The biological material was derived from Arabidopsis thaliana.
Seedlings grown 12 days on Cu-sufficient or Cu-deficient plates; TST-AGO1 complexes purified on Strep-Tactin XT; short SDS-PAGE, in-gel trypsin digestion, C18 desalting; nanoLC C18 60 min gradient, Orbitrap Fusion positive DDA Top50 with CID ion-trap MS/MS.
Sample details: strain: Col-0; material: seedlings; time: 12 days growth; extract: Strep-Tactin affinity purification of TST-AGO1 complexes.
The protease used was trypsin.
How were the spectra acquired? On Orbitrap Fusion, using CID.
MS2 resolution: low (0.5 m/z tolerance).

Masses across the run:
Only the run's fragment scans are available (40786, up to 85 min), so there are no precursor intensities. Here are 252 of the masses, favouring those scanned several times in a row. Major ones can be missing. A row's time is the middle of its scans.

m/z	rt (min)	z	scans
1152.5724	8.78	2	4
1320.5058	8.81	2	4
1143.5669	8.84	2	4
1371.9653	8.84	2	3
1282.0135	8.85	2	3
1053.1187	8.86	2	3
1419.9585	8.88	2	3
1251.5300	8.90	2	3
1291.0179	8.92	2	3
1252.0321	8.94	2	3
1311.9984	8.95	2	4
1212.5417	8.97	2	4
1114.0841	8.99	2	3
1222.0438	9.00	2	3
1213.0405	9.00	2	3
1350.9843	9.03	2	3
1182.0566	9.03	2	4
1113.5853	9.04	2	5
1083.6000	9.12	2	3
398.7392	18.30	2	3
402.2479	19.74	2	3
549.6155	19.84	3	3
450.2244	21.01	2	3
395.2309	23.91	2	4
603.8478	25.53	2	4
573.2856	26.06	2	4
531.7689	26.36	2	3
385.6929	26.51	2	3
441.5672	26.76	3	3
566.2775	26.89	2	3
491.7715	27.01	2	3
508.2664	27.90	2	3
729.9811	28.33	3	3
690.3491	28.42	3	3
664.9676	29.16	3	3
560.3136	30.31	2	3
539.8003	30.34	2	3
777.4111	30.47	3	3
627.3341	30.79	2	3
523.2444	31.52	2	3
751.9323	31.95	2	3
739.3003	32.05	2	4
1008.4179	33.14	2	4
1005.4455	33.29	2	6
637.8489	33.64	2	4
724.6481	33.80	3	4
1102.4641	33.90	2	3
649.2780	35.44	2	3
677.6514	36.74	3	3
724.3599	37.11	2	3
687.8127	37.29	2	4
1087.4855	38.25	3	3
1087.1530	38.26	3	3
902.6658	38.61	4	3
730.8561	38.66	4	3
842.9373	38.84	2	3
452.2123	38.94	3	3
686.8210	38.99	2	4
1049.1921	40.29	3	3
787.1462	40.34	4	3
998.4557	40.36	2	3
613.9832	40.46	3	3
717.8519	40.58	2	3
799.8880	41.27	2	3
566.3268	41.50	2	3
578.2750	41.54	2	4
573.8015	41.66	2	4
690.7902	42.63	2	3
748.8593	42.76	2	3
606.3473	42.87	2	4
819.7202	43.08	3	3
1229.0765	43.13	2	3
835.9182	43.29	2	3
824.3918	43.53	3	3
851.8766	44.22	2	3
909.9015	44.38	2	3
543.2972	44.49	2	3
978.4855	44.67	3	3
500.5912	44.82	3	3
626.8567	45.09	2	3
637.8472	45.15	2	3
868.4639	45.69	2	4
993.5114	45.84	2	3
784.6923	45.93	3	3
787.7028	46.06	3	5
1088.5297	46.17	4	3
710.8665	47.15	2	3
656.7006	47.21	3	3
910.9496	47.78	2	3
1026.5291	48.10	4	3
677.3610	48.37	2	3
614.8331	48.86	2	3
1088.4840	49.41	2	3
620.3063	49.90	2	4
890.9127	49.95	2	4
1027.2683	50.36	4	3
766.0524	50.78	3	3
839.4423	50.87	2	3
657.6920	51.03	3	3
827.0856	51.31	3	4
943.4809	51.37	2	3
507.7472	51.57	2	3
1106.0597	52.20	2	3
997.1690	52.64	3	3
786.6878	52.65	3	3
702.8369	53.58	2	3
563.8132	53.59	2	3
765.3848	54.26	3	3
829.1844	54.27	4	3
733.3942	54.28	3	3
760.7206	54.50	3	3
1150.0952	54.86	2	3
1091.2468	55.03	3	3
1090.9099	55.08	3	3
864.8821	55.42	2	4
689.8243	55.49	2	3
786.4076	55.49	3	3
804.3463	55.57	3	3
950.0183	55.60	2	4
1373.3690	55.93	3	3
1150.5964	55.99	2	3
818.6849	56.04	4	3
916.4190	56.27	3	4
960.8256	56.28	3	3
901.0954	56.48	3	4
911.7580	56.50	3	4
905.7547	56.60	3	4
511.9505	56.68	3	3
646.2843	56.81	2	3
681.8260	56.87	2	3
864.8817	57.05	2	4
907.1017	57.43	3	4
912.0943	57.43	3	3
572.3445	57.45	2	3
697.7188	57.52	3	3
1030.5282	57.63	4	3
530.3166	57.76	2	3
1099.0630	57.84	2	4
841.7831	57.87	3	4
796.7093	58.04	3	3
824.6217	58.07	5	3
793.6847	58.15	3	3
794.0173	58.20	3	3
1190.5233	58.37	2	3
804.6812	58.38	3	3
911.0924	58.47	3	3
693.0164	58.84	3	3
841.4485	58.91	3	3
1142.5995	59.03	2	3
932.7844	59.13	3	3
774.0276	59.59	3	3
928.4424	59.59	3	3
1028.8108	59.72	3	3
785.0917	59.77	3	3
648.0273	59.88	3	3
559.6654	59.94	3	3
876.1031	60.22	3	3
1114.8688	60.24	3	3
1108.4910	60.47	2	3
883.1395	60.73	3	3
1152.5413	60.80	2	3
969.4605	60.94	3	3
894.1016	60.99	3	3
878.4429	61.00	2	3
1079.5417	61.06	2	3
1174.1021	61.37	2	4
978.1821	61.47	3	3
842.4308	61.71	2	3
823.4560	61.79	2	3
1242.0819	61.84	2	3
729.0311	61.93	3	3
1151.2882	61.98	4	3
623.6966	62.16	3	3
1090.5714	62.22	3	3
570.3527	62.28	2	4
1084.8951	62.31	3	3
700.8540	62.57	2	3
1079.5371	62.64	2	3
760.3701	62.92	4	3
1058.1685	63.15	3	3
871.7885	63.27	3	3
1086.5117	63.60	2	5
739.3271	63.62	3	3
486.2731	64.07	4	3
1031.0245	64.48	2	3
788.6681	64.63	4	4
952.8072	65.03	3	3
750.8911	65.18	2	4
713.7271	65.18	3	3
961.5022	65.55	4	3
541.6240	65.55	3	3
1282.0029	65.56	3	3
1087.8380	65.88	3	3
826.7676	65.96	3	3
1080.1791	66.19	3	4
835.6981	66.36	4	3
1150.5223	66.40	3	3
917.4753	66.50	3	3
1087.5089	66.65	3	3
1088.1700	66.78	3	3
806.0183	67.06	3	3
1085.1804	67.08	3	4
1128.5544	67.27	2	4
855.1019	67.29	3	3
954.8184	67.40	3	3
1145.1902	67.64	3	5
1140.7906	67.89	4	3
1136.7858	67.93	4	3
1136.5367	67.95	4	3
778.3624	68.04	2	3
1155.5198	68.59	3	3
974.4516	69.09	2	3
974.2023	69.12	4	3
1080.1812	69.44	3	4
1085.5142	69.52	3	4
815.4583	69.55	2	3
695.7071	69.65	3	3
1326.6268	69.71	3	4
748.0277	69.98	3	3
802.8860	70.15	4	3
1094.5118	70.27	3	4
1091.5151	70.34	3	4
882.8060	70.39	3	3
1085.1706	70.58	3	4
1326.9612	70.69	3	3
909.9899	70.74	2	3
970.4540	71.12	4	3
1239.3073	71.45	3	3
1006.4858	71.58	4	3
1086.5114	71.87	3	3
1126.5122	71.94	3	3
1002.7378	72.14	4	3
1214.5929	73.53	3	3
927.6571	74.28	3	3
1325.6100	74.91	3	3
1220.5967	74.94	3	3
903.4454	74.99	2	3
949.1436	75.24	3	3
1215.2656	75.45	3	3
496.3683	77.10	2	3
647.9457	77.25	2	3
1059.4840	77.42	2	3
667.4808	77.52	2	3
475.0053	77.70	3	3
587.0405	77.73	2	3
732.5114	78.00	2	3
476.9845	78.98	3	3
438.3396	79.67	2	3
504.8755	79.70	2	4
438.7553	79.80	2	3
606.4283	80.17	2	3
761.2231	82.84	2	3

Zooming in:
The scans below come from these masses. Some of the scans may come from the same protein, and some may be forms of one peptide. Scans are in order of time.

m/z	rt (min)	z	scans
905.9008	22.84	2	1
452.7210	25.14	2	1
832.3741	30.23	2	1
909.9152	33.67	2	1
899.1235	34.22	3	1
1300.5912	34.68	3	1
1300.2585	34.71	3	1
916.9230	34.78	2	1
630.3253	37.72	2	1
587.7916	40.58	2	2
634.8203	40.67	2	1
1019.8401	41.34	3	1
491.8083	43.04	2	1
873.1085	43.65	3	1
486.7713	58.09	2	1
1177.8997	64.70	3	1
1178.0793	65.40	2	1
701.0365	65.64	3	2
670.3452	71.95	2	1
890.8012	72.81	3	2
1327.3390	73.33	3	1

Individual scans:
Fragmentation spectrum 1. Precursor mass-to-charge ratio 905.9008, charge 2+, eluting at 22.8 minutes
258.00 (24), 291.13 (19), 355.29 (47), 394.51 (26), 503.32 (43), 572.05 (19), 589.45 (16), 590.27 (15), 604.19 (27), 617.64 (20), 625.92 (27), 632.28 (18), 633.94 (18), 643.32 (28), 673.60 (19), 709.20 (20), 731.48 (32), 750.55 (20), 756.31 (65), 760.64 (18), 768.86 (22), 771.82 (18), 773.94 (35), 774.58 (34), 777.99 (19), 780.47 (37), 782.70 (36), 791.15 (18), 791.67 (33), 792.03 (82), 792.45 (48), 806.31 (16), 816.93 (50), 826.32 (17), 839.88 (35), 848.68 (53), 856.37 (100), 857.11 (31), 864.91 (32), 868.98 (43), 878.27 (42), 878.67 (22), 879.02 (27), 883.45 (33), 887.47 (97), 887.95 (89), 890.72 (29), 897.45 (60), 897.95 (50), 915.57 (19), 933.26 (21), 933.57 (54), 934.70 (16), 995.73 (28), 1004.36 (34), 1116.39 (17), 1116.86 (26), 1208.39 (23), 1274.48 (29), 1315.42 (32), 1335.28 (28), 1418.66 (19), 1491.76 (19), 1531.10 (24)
Peptide: RGSSDEVSDNC[+57.0215]INTEK (90%)
From: Eukaryotic translation initiation factor 4G (EIF4G, Q76E23)
Assignments:
  878.27 y7
  756.31 y13(2+)
  503.32 b5
  632.28 b6
  731.48 b7
  933.57 b9
  915.57 b9-H2O
  934.70 b9 iso1

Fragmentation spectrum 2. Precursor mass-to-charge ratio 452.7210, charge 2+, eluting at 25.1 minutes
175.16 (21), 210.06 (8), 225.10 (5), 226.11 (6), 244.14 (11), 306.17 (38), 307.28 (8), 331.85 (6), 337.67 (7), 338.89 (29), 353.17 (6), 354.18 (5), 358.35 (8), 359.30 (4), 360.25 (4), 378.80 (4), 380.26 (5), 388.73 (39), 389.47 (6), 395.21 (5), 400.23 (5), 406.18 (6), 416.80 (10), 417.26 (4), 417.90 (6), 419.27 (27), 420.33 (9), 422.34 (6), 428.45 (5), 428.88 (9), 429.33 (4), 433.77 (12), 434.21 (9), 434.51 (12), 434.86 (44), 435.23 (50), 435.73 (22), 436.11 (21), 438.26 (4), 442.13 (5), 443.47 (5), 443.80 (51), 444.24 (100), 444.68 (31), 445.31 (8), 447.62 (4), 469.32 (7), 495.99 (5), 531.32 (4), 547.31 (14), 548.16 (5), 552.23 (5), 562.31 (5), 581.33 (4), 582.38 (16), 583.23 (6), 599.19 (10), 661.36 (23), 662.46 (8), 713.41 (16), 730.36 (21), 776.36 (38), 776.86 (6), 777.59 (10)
Peptide: GADNQLMR (99%)
From: Eukaryotic translation initiation factor 4G (EIF4G, Q76E23)
Assignments:
  175.16 y1
  306.17 y2
  419.27 y3
  547.31 y4
  661.36 y5
  776.36 y6
  388.73 y6(2+)
  244.14 b3
  599.19 b6
  730.36 b7
  226.11 b3-H2O
  581.33 b6-H2O
  713.41 b7-NH3
  443.80 prec-H2O(2+)
  420.33 y3 iso1
  548.16 y4 iso1
  662.46 y5 iso1

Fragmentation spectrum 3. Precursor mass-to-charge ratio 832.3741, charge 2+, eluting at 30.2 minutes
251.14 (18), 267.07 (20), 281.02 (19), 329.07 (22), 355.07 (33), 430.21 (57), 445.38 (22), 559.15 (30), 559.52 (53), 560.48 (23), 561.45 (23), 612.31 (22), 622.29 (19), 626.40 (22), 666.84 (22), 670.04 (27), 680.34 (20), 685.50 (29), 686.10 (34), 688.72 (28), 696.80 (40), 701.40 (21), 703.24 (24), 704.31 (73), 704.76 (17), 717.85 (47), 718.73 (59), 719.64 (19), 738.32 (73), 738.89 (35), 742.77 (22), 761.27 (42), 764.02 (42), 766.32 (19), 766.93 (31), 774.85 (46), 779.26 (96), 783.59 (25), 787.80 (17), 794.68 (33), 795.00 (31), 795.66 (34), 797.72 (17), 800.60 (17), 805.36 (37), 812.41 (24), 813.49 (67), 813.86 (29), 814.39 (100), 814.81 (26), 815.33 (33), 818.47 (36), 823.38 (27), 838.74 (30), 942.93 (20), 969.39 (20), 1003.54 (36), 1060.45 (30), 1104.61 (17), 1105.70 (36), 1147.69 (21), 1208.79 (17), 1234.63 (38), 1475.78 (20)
Peptide: MQGLSSGGGAGSDPATDR (99%)
From: Homeodomain-like superfamily protein (T7M13.16, Q9SG82)
Assignments:
  559.52 y5
  761.27 y7
  818.47 y8
  1003.54 y11
  1060.45 y12
  1147.69 y13
  1234.63 y14
  703.24 y16(2+)
  766.93 y17(2+)
  430.21 b4
  1105.70 b13
  701.40 b8-NH3
  445.38 y9(2+) or y4-NH3
  823.38 prec-H2O(2+)
  560.48 y5 iso1

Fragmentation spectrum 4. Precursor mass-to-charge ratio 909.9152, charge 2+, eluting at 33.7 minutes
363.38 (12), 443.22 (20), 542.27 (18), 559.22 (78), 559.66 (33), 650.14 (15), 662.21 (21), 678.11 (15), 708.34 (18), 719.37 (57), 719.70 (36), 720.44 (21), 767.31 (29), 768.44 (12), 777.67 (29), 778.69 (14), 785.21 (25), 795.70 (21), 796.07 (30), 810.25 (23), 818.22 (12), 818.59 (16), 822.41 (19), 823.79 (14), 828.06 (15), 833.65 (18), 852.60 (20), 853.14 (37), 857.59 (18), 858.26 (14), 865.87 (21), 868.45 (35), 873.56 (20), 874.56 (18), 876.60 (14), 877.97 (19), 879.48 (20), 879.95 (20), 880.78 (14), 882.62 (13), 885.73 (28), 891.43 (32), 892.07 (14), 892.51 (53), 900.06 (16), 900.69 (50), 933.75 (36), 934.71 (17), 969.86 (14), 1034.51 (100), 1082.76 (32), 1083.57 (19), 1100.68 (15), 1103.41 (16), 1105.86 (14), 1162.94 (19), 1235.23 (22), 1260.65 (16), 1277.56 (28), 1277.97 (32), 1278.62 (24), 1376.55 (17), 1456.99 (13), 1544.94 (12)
Peptide: AQNEVDGATDVC[+57.0215]PVSEK (99%)
From: Eukaryotic translation initiation factor 4G (EIF4G, Q76E23)
Assignments:
  363.38 y3
  559.22 y5
  719.37 y6
  818.59 y7
  933.75 y8
  1034.51 y9
  1277.56 y12
  1376.55 y13
  443.22 b4
  542.27 b5
  785.21 b8
  1100.68 b11
  767.31 b8-H2O
  868.45 b9-H2O
  1260.65 b12 or y12-NH3
  900.69 prec-H2O(2+)
  768.44 b8-H2O iso1
  934.71 y8 iso1

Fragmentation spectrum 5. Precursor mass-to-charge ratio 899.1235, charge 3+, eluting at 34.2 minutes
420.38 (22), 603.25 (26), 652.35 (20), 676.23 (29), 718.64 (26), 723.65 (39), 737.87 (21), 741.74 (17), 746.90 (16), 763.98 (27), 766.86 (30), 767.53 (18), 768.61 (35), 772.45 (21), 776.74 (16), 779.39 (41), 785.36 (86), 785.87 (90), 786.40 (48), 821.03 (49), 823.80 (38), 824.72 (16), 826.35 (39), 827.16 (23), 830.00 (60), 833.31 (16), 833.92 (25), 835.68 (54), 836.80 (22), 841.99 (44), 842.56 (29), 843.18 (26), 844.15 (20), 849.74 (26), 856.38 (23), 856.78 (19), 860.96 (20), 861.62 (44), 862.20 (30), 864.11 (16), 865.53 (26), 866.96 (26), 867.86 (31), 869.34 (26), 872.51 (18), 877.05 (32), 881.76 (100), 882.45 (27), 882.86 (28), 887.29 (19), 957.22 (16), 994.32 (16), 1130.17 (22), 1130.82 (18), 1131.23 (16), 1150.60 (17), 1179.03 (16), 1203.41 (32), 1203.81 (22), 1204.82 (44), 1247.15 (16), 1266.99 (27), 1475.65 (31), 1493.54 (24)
Peptide: EGHNPSSEKADIQVPHIAPPSQTQK (90%)
From: Eukaryotic translation initiation factor 4G (EIF4G, Q76E23)
Assignments:
  785.36 y7
  856.38 y8
  1203.41 y11
  652.35 y12(2+)
  772.45 y14(2+)
  830.00 y15(2+)
  865.53 y16(2+)
  994.32 y18(2+)
  746.90 b14(2+)
  864.11 b16(2+)
  737.87 b14-H2O(2+)

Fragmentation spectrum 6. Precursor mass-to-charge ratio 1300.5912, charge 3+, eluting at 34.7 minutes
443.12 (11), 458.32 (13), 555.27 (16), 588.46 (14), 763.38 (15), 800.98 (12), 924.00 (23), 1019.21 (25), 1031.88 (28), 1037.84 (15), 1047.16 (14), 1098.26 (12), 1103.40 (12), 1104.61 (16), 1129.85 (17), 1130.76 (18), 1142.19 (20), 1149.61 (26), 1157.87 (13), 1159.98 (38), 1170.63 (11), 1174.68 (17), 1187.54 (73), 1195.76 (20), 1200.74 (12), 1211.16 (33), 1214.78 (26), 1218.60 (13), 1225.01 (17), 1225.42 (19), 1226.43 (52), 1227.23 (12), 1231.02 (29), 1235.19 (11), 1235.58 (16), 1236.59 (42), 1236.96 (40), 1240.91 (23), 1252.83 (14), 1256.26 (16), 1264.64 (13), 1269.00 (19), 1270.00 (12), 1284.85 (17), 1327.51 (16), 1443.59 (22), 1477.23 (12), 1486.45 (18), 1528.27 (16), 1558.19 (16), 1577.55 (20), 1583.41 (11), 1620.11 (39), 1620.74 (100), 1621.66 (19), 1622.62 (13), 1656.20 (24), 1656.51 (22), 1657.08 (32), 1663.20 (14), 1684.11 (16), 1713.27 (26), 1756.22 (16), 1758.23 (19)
Peptide: VSTTSDAPTSDSVDTSIDKSTEGSSHASSEISGSSPQ[+0.9840]EK (25%) or VSTTSDAPTSDSVDTSIDKSTEGSSHASSEISGSSPQEK isolated at M+1 (20%) or another sequence or form (55%)
Deamidation and a 13C precursor both add about 1 Da.
From: Eukaryotic translation initiation factor 4G (EIF4G, Q76E23), if the peptide is right
Assignments, taking the likeliest candidate:
  1236.59 y12
  1477.23 y29(2+)
  1620.11 y32(2+)
  1756.22 y35(2+)
  1656.20 b34(2+)
  458.32 b5-H2O
  1149.61 y11 or b12
  1218.60 y24(2+) or y12-H2O

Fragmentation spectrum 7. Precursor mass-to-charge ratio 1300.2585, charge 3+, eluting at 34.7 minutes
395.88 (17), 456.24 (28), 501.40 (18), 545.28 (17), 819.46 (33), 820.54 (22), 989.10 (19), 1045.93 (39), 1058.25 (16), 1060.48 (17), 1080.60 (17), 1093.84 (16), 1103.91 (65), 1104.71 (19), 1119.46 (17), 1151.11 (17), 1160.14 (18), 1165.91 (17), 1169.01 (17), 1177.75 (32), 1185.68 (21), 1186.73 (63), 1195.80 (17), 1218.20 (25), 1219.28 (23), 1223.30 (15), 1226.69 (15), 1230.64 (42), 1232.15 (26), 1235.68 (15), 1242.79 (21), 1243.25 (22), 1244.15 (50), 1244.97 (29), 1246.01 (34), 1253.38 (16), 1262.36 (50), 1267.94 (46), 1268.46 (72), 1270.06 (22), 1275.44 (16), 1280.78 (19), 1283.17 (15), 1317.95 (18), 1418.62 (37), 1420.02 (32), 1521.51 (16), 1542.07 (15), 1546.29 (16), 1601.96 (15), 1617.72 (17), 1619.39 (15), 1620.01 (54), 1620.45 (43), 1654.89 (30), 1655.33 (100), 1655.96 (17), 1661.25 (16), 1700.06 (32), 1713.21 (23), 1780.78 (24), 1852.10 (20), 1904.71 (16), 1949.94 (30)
Peptide: VSTTSDAPTSDSVDTSIDKSTEGSSHASSEISGSSPQEK (90%)
From: Eukaryotic translation initiation factor 4G (EIF4G, Q76E23)
Assignments:
  501.40 y4
  819.46 y8
  1235.68 y12
  1617.72 y16
  1904.71 y19
  1060.48 y21(2+)
  1218.20 y24(2+)
  1268.46 y25(2+)
  1619.39 y32(2+)
  1654.89 y33(2+)
  1420.02 b29(2+)
  1700.06 b35(2+)
  1230.64 b13-H2O
  989.10 b20-H2O(2+)
  1103.91 y33(3+) or b22-H2O(2+)
  820.54 y8 iso1

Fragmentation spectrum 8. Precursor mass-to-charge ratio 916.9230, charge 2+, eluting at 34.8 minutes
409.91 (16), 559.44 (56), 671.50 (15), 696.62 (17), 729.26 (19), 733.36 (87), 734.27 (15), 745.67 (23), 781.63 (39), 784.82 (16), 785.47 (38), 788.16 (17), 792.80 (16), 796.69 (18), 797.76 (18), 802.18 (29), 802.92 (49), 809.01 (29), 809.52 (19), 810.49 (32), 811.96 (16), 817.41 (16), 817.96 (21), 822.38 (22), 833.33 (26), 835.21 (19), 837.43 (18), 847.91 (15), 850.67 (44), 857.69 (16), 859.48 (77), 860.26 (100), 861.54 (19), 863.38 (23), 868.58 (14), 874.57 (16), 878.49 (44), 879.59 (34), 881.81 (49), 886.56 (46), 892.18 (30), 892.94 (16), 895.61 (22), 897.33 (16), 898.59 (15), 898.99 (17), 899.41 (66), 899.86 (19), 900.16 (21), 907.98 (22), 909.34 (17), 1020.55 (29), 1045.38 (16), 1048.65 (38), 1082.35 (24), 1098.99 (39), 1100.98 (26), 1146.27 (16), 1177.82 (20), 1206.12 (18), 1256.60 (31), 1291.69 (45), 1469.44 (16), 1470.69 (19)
Compared with scan 4, this peptide measures about 14.02 Da heavier. Shared peaks include scan 4's b8 and y5. Shifted by that mass: that scan's y6 to 733.36, y9 to 1048.65, y12 to 1291.69.
Peptide: AQNEVDGATDVC[+71.0371]PVSEK (90%)
From: Eukaryotic translation initiation factor 4G (EIF4G, Q76E23)
Assignments:
  559.44 y5
  733.36 y6
  1048.65 y9
  1291.69 y12
  817.41 y15(2+)
  881.81 y16(2+)
  785.47 b8
  886.56 b9
  1470.69 b14
  868.58 b9-H2O
  1256.60 b12-H2O
  907.98 prec-H2O(2+)
  734.27 y6 iso1

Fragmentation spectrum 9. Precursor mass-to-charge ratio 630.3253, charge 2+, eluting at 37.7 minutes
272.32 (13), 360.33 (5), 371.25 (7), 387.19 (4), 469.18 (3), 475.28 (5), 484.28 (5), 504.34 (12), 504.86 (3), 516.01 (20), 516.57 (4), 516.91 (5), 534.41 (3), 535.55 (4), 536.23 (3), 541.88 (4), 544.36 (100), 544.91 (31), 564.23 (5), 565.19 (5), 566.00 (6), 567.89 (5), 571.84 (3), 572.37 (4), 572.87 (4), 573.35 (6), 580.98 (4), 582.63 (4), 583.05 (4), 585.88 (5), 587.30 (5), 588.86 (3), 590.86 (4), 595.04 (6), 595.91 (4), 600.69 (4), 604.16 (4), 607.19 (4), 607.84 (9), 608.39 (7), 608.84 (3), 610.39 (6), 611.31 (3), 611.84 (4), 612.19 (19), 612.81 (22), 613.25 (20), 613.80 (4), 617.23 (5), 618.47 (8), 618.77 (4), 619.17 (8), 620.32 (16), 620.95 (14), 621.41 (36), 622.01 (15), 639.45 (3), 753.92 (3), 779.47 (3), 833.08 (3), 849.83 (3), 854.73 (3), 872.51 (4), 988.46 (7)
Peptide: ATPDNNYLVPR (99%)
From: Protein SOSEKI 5 (SOK5, Q9FJF5)
Assignments:
  272.32 y2
  371.25 y3
  484.28 y4
  544.36 y9(2+)
  613.25 b6
  988.46 b9
  621.41 prec-H2O(2+)

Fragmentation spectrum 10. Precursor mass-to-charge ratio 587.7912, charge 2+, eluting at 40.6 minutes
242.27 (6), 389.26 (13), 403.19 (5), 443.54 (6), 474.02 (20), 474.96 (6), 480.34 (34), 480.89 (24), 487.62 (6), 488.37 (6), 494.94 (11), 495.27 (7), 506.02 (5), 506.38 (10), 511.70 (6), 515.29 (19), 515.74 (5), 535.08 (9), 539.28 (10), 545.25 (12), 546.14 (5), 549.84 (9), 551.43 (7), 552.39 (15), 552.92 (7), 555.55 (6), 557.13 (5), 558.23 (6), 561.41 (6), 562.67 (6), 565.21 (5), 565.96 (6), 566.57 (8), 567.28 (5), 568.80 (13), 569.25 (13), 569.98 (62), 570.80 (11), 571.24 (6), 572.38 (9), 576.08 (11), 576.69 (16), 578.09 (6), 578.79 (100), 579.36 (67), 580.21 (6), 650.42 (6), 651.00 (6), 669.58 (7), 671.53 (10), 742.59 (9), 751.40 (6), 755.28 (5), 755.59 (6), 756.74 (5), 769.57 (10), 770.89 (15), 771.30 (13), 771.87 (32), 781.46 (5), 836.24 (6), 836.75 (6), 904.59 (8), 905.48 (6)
Peptide: QMC[+57.0215]PIGVDVR (90%)
From: Peroxidase 45 (PER45, Q96522)
Assignments:
  389.26 y3
  488.37 y4
  545.25 y5
  755.59 y7
  403.19 b3-NH3
  578.79 prec-H2O(2+)
  546.14 y5 iso1

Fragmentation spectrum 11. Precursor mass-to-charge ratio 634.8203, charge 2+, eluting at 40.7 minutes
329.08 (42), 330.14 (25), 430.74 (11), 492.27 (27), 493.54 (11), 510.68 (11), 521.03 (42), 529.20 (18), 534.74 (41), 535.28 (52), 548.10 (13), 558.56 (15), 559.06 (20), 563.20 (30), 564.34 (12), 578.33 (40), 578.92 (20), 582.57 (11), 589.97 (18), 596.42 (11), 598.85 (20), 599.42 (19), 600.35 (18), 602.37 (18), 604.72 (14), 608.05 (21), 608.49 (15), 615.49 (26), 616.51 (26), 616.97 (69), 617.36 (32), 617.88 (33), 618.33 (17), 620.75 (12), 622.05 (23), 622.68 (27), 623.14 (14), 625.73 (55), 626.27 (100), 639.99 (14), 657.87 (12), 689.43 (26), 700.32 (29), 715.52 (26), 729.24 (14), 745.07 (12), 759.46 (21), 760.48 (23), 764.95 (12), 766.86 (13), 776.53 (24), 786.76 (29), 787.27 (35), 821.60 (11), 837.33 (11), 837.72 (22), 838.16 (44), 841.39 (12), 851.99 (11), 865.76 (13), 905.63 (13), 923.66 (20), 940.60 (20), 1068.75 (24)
Peptide: unassigned

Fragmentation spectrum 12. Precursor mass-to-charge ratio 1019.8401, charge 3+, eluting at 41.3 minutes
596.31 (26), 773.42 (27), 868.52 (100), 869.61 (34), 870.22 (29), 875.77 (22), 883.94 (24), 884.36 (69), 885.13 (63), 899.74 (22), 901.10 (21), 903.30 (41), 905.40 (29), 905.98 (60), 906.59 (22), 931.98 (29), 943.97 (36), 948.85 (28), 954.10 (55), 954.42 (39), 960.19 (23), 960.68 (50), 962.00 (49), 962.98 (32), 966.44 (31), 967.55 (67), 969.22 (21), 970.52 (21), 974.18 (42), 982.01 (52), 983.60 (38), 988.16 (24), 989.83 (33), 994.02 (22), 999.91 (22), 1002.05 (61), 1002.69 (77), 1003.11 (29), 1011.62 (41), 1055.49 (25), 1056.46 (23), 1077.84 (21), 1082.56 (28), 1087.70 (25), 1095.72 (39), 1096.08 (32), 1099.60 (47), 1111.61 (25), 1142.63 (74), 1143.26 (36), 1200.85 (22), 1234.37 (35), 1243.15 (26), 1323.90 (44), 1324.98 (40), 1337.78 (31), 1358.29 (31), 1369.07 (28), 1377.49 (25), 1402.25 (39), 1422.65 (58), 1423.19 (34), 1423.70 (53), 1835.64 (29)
Peptide: NVEAC[+57.0215]SLSSSQQPKPSFVSGVPNSSAPPAK (90%)
From: Eukaryotic translation initiation factor 4G (EIF4G, Q76E23)
Assignments:
  868.52 y9
  967.55 y10
  1111.61 y12
  884.36 y18(2+)
  1055.49 y21(2+)
  1142.63 y23(2+)
  1358.29 y27(2+)
  905.98 y27(3+)
  1422.65 y28(2+)
  948.85 y28(3+)
  982.01 y29(3+)
  974.18 b18(2+)
  1095.72 b21(2+)
  1200.85 b23(2+)
  1323.90 b26(2+)
  869.61 y9 iso1

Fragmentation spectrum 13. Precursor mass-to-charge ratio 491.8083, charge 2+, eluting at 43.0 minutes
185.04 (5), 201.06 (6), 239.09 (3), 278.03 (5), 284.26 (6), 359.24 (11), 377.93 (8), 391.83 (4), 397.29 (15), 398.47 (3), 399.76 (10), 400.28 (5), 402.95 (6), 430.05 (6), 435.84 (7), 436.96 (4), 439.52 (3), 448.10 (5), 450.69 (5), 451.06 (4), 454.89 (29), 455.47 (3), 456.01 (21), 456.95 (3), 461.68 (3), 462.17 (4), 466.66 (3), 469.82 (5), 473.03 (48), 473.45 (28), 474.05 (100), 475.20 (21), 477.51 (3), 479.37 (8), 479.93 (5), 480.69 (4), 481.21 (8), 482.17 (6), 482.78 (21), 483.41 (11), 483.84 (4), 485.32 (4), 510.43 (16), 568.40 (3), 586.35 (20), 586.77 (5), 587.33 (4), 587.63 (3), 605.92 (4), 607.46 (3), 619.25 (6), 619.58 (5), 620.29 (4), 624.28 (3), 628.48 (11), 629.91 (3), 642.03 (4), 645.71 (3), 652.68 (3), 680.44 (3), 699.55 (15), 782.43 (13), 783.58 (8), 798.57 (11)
Peptide: LAVLLNPSR (99%)
From: Chaperone DnaJ-domain superfamily protein (SDJ3, Q0WQM3)
Assignments:
  359.24 y3
  473.45 y4
  586.35 y5
  699.55 y6
  798.57 y7
  399.76 y7(2+)
  284.26 b3
  397.29 b4
  510.43 b5
  568.40 y5-H2O
  607.46 b6-NH3
  482.78 prec-H2O(2+)
  398.47 b4 iso1

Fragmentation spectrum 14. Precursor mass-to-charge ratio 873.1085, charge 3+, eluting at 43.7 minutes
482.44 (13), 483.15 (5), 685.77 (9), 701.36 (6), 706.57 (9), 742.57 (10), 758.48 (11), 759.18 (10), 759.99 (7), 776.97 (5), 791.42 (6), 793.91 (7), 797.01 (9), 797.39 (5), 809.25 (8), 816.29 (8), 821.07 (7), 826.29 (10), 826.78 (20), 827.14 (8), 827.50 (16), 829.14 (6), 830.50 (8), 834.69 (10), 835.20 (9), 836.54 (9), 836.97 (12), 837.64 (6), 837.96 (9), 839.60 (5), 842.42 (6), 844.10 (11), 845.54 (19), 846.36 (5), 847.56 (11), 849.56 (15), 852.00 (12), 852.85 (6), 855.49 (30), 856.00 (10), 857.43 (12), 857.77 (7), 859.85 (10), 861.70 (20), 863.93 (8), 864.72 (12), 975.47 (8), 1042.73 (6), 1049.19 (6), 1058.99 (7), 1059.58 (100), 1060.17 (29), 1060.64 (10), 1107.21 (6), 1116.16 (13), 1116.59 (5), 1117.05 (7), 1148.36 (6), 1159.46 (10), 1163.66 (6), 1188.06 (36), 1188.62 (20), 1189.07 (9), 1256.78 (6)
Peptide: NQGSLPAGYGGN[+0.9840]VGFRPGQGGNSGVLR (25%) or NQGSLPAGYGGNVGFRPGQ[+0.9840]GGNSGVLR (25%) or NQGSLPAGYGGNVGFRPGQGGN[+0.9840]SGVLR (15%) or NQGSLPAGYGGNVGFRPGQGGNSGVLR isolated at M+1 (10%) or another sequence or form (25%)
From: Eukaryotic translation initiation factor 4G (EIF4G, Q76E23), if the peptide is right
Assignments, taking the likeliest candidate:
  759.18 y8
  836.97 y17(2+)
  975.47 y20(2+)
  1059.58 y22(2+)
  1159.46 y24(2+)
  1188.06 y25(2+)
  835.20 y26(3+)
  483.15 b5-NH3
  1116.16 b24(2+) or y23(2+)

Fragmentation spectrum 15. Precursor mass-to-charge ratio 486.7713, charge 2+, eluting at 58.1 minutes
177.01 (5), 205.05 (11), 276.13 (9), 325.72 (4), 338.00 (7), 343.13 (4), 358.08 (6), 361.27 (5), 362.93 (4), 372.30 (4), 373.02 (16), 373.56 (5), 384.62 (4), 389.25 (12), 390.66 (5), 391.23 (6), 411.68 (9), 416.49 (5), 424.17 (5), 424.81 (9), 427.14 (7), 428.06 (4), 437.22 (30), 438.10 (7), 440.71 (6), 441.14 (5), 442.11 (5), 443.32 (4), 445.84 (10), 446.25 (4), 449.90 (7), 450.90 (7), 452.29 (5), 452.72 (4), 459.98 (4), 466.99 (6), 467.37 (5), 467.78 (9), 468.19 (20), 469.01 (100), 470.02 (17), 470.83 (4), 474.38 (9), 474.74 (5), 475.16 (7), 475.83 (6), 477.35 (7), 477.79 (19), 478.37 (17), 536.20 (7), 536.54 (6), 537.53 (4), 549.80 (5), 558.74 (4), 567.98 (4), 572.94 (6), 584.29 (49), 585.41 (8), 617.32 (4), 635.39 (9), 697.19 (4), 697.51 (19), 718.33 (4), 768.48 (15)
Peptide: GFALFVYR (99%)
From: UBP1-associated protein 2B (UBA2B, O80678)
Assignments:
  437.22 y3
  584.29 y4
  697.51 y5
  768.48 y6
  205.05 b2
  276.13 b3
  389.25 b4
  536.20 b5
  635.39 b6
  617.32 b6-H2O
  361.27 a4
  477.79 prec-H2O(2+)
  438.10 y3 iso1
  585.41 y4 iso1

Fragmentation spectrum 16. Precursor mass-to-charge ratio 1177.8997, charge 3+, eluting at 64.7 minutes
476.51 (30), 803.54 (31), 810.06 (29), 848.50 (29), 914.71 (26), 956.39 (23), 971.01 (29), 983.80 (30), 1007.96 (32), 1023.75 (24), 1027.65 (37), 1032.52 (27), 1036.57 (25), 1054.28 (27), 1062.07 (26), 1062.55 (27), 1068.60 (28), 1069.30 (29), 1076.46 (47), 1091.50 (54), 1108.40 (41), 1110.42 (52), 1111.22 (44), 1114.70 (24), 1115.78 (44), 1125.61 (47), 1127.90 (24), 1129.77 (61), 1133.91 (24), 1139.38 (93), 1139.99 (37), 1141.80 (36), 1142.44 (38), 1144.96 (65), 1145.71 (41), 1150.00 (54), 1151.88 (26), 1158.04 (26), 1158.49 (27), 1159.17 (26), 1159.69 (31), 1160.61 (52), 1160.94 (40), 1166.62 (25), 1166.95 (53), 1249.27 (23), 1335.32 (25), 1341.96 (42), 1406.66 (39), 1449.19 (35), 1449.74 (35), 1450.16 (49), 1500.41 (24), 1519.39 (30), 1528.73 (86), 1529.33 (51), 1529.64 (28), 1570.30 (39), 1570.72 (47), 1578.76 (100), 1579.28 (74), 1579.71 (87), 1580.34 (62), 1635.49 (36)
Peptide: NM[+15.9949]ITGTSQADC[+57.0215]AVLIIDSTTGGFEAGISKDGQ[+0.9840]TR (50%) or another sequence or form (50%)
From: Elongation factor 1-alpha 1 (A1, P0DH99), if the peptide is right
Assignments:
  914.71 y18(2+)
  971.01 y19(2+)
  1027.65 y20(2+)
  1133.91 y22(2+)
  1249.27 y24(2+)
  1341.96 y26(2+)
  1450.16 y28(2+)
  1500.41 y29(2+)
  1528.73 y30(2+)
  1579.28 y31(2+)
  1139.99 y33(3+)

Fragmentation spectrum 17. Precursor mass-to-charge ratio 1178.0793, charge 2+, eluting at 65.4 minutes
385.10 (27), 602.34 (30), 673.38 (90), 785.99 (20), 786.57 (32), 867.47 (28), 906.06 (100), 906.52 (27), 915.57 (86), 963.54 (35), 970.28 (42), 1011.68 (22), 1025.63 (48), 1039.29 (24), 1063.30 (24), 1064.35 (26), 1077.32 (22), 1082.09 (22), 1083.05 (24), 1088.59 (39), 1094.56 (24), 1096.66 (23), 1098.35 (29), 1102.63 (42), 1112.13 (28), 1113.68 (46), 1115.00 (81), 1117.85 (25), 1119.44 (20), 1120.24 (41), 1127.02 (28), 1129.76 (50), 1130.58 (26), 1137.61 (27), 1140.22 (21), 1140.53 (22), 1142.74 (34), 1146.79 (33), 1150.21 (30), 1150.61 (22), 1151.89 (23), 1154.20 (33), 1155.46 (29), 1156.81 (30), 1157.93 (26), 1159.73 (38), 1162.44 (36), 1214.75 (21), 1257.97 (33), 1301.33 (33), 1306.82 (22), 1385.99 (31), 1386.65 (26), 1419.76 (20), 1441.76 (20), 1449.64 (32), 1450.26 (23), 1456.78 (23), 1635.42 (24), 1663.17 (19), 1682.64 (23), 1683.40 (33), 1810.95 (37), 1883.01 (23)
Peptide: NSDIDPQEAQQTLEIAEANLR (99%)
From: ATP synthase epsilon chain, chloroplastic (atpE, P09468)
Assignments:
  602.34 y5
  673.38 y6
  786.57 y7
  915.57 y8
  1129.76 y10
  1257.97 y11
  1385.99 y12
  1456.78 y13
  1810.95 y16
  906.06 y16(2+)
  963.54 y17(2+)
  970.28 b9
  1098.35 b10
  1682.64 b15
  1883.01 b17
  1112.13 y20-H2O(2+)
  1130.58 y10 iso1

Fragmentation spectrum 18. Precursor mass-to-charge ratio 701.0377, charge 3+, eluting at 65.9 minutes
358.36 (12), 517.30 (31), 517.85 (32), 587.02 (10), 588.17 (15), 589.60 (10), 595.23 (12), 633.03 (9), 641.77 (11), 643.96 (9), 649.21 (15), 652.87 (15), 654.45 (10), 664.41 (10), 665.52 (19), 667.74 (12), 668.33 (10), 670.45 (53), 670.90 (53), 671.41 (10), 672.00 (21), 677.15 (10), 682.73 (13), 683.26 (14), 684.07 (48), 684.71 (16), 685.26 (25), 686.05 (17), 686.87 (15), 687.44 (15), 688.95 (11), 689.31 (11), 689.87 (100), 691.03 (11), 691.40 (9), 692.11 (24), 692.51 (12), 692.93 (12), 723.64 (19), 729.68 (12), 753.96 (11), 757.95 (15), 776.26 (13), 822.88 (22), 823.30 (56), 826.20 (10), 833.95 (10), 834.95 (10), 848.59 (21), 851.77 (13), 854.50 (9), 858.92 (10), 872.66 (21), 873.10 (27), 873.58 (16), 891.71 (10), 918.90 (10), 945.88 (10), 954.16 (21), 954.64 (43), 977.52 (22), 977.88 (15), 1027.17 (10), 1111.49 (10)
Peptide: unidentified

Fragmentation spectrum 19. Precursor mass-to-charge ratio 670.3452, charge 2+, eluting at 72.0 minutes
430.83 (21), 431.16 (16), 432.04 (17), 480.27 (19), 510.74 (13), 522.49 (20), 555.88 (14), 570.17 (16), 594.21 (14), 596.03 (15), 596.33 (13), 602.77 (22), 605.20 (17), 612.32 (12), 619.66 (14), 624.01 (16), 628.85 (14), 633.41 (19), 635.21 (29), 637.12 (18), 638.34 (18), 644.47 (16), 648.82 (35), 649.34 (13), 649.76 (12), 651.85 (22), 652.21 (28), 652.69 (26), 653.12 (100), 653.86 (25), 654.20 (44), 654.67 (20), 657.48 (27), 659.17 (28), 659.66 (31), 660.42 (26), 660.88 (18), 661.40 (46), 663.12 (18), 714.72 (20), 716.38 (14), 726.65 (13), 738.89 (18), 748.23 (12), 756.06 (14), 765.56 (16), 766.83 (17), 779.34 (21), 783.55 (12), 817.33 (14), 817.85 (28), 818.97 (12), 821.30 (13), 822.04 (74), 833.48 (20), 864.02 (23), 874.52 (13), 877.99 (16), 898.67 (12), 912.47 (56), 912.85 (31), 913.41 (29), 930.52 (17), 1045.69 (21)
Peptide: IIQSPDYIDYL (98%)
From: Vacuolar protein sorting 38 (VPS38, Q8S9J3)
Assignments:
  817.33 b7
  930.52 b8
  912.47 b8-H2O
  661.40 prec-H2O(2+)

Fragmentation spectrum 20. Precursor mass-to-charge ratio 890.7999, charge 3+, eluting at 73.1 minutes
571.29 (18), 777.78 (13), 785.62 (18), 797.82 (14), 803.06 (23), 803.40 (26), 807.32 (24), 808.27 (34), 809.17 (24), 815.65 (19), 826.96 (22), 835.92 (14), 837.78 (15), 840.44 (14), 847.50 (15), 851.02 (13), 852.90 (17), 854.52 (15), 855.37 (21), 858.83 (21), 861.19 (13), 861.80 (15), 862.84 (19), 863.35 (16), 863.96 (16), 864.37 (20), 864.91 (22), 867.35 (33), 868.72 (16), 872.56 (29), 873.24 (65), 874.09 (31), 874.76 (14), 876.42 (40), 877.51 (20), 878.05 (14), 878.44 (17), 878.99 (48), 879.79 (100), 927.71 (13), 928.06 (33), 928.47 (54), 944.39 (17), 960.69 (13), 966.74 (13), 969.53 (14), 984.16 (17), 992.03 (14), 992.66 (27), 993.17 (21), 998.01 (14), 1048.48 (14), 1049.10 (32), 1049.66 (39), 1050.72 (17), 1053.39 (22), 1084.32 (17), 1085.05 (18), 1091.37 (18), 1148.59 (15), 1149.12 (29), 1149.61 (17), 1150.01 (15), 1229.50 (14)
Peptide: VFQQALQGAIGTLNSC[+57.0215]LSNELHLR isolated at M+1 (20%) or VFQQ[+0.9840]ALQGAIGTLNSC[+57.0215]LSNELHLR (15%) or VFQQALQ[+0.9840]GAIGTLNSC[+57.0215]LSNELHLR (10%) or VFQQALQGAIGTLN[+0.9840]SC[+57.0215]LSNELHLR (5%) or another sequence or form (50%)
From: ATP synthase subunit b, chloroplastic (atpF, P56759), if the peptide is right
Assignments, taking the likeliest candidate:
  807.32 y14(2+)
  928.47 y17(2+)
  992.03 y18(2+)
  1048.48 y19(2+)
  1084.32 y20(2+)
  872.56 b8

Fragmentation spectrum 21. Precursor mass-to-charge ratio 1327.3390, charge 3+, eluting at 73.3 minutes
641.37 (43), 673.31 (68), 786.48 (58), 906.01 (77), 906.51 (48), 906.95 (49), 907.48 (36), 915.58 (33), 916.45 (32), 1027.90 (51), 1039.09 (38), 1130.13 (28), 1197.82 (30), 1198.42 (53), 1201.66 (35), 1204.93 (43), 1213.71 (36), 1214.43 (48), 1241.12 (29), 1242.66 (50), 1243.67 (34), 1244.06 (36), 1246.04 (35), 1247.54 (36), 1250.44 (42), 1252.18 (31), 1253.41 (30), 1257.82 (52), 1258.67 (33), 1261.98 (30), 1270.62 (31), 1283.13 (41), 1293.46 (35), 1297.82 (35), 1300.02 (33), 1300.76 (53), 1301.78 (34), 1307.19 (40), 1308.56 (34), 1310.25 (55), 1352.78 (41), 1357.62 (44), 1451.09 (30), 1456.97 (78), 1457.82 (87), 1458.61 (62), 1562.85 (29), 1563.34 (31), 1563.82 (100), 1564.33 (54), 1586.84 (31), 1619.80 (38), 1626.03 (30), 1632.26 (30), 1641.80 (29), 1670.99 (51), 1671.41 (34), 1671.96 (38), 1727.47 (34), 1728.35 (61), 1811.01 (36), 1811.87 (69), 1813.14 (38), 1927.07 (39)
Compared with scan 17, the neutral mass is about 1624.85 Da heavier. Shared peaks include that scan's y6, y7 and y8.
Peptide: IGNNEITILVNDAEKNSDIDPQEAQQ[+0.9840]TLEIAEANLR (55%) or IGNNEITILVNDAEKNSDIDPQEAQ[+0.9840]QTLEIAEANLR (20%) or another sequence or form (25%)
Localization is not certain.
From: ATP synthase epsilon chain, chloroplastic (atpE, P09468), if the peptide is right
Assignments, taking the likeliest candidate:
  673.31 y6
  786.48 y7
  915.58 y8
  1258.67 y11
  1457.82 y13
  1586.84 y14
  1811.87 y16
  1927.07 y17
  1242.66 y22(2+)
  1307.19 y23(2+)
  1563.34 y28(2+)
  1619.80 y29(2+)
  641.37 b6
  1027.90 b19(2+)
  1197.82 b22(2+)
  1261.98 b23(2+)
  1297.82 b24(2+)

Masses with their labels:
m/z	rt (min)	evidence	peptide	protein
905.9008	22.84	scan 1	RGSSDEVSDNC[+57.0215]INTEK	EIF4G
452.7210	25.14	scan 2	GADNQLMR	EIF4G
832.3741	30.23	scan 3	MQGLSSGGGAGSDPATDR	T7M13.16
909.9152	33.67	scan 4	AQNEVDGATDVC[+57.0215]PVSEK	EIF4G
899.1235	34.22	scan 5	EGHNPSSEKADIQVPHIAPPSQTQK	EIF4G
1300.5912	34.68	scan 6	VSTTSDAPTSDSVDTSIDKSTEGSSHASSEISGSSPQ[+0.9840]EK (only a guess)	EIF4G, if the peptide is right
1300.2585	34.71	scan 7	VSTTSDAPTSDSVDTSIDKSTEGSSHASSEISGSSPQEK	EIF4G
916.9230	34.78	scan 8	AQNEVDGATDVC[+71.0371]PVSEK	EIF4G
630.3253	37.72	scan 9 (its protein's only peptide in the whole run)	ATPDNNYLVPR	SOK5 (rests on one peptide)
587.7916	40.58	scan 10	QMC[+57.0215]PIGVDVR	PER45
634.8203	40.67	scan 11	no label	-
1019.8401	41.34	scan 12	NVEAC[+57.0215]SLSSSQQPKPSFVSGVPNSSAPPAK	EIF4G
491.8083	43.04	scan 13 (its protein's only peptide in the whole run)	LAVLLNPSR	SDJ3 (rests on one peptide)
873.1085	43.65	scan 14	NQGSLPAGYGGN[+0.9840]VGFRPGQGGNSGVLR (only a guess)	EIF4G, if the peptide is right
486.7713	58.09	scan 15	GFALFVYR	UBA2B
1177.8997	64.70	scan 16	NM[+15.9949]ITGTSQADC[+57.0215]AVLIIDSTTGGFEAGISKDGQ[+0.9840]TR (uncertain)	A1, if the peptide is right
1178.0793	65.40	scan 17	NSDIDPQEAQQTLEIAEANLR	atpE
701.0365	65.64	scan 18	no label	-
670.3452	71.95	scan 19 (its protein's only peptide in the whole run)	IIQSPDYIDYL	VPS38 (rests on one peptide)
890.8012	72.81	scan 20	VFQQALQGAIGTLNSC[+57.0215]LSNELHLR isolated at M+1 (only a guess)	atpF, if the peptide is right
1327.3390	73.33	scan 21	IGNNEITILVNDAEKNSDIDPQEAQQ[+0.9840]TLEIAEANLR (uncertain)	atpE, if the peptide is right

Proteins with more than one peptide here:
- Scans 1, 2, 4, 5, 7, 8 and 12: 6 peptides of Eukaryotic translation initiation factor 4G (EIF4G, Q76E23). These scans cover residues 217-224, 226-250, 549-578, 678-716, 750-766 and 903-918 of its 1727 residues. Scans 6 and 14 may belong here too.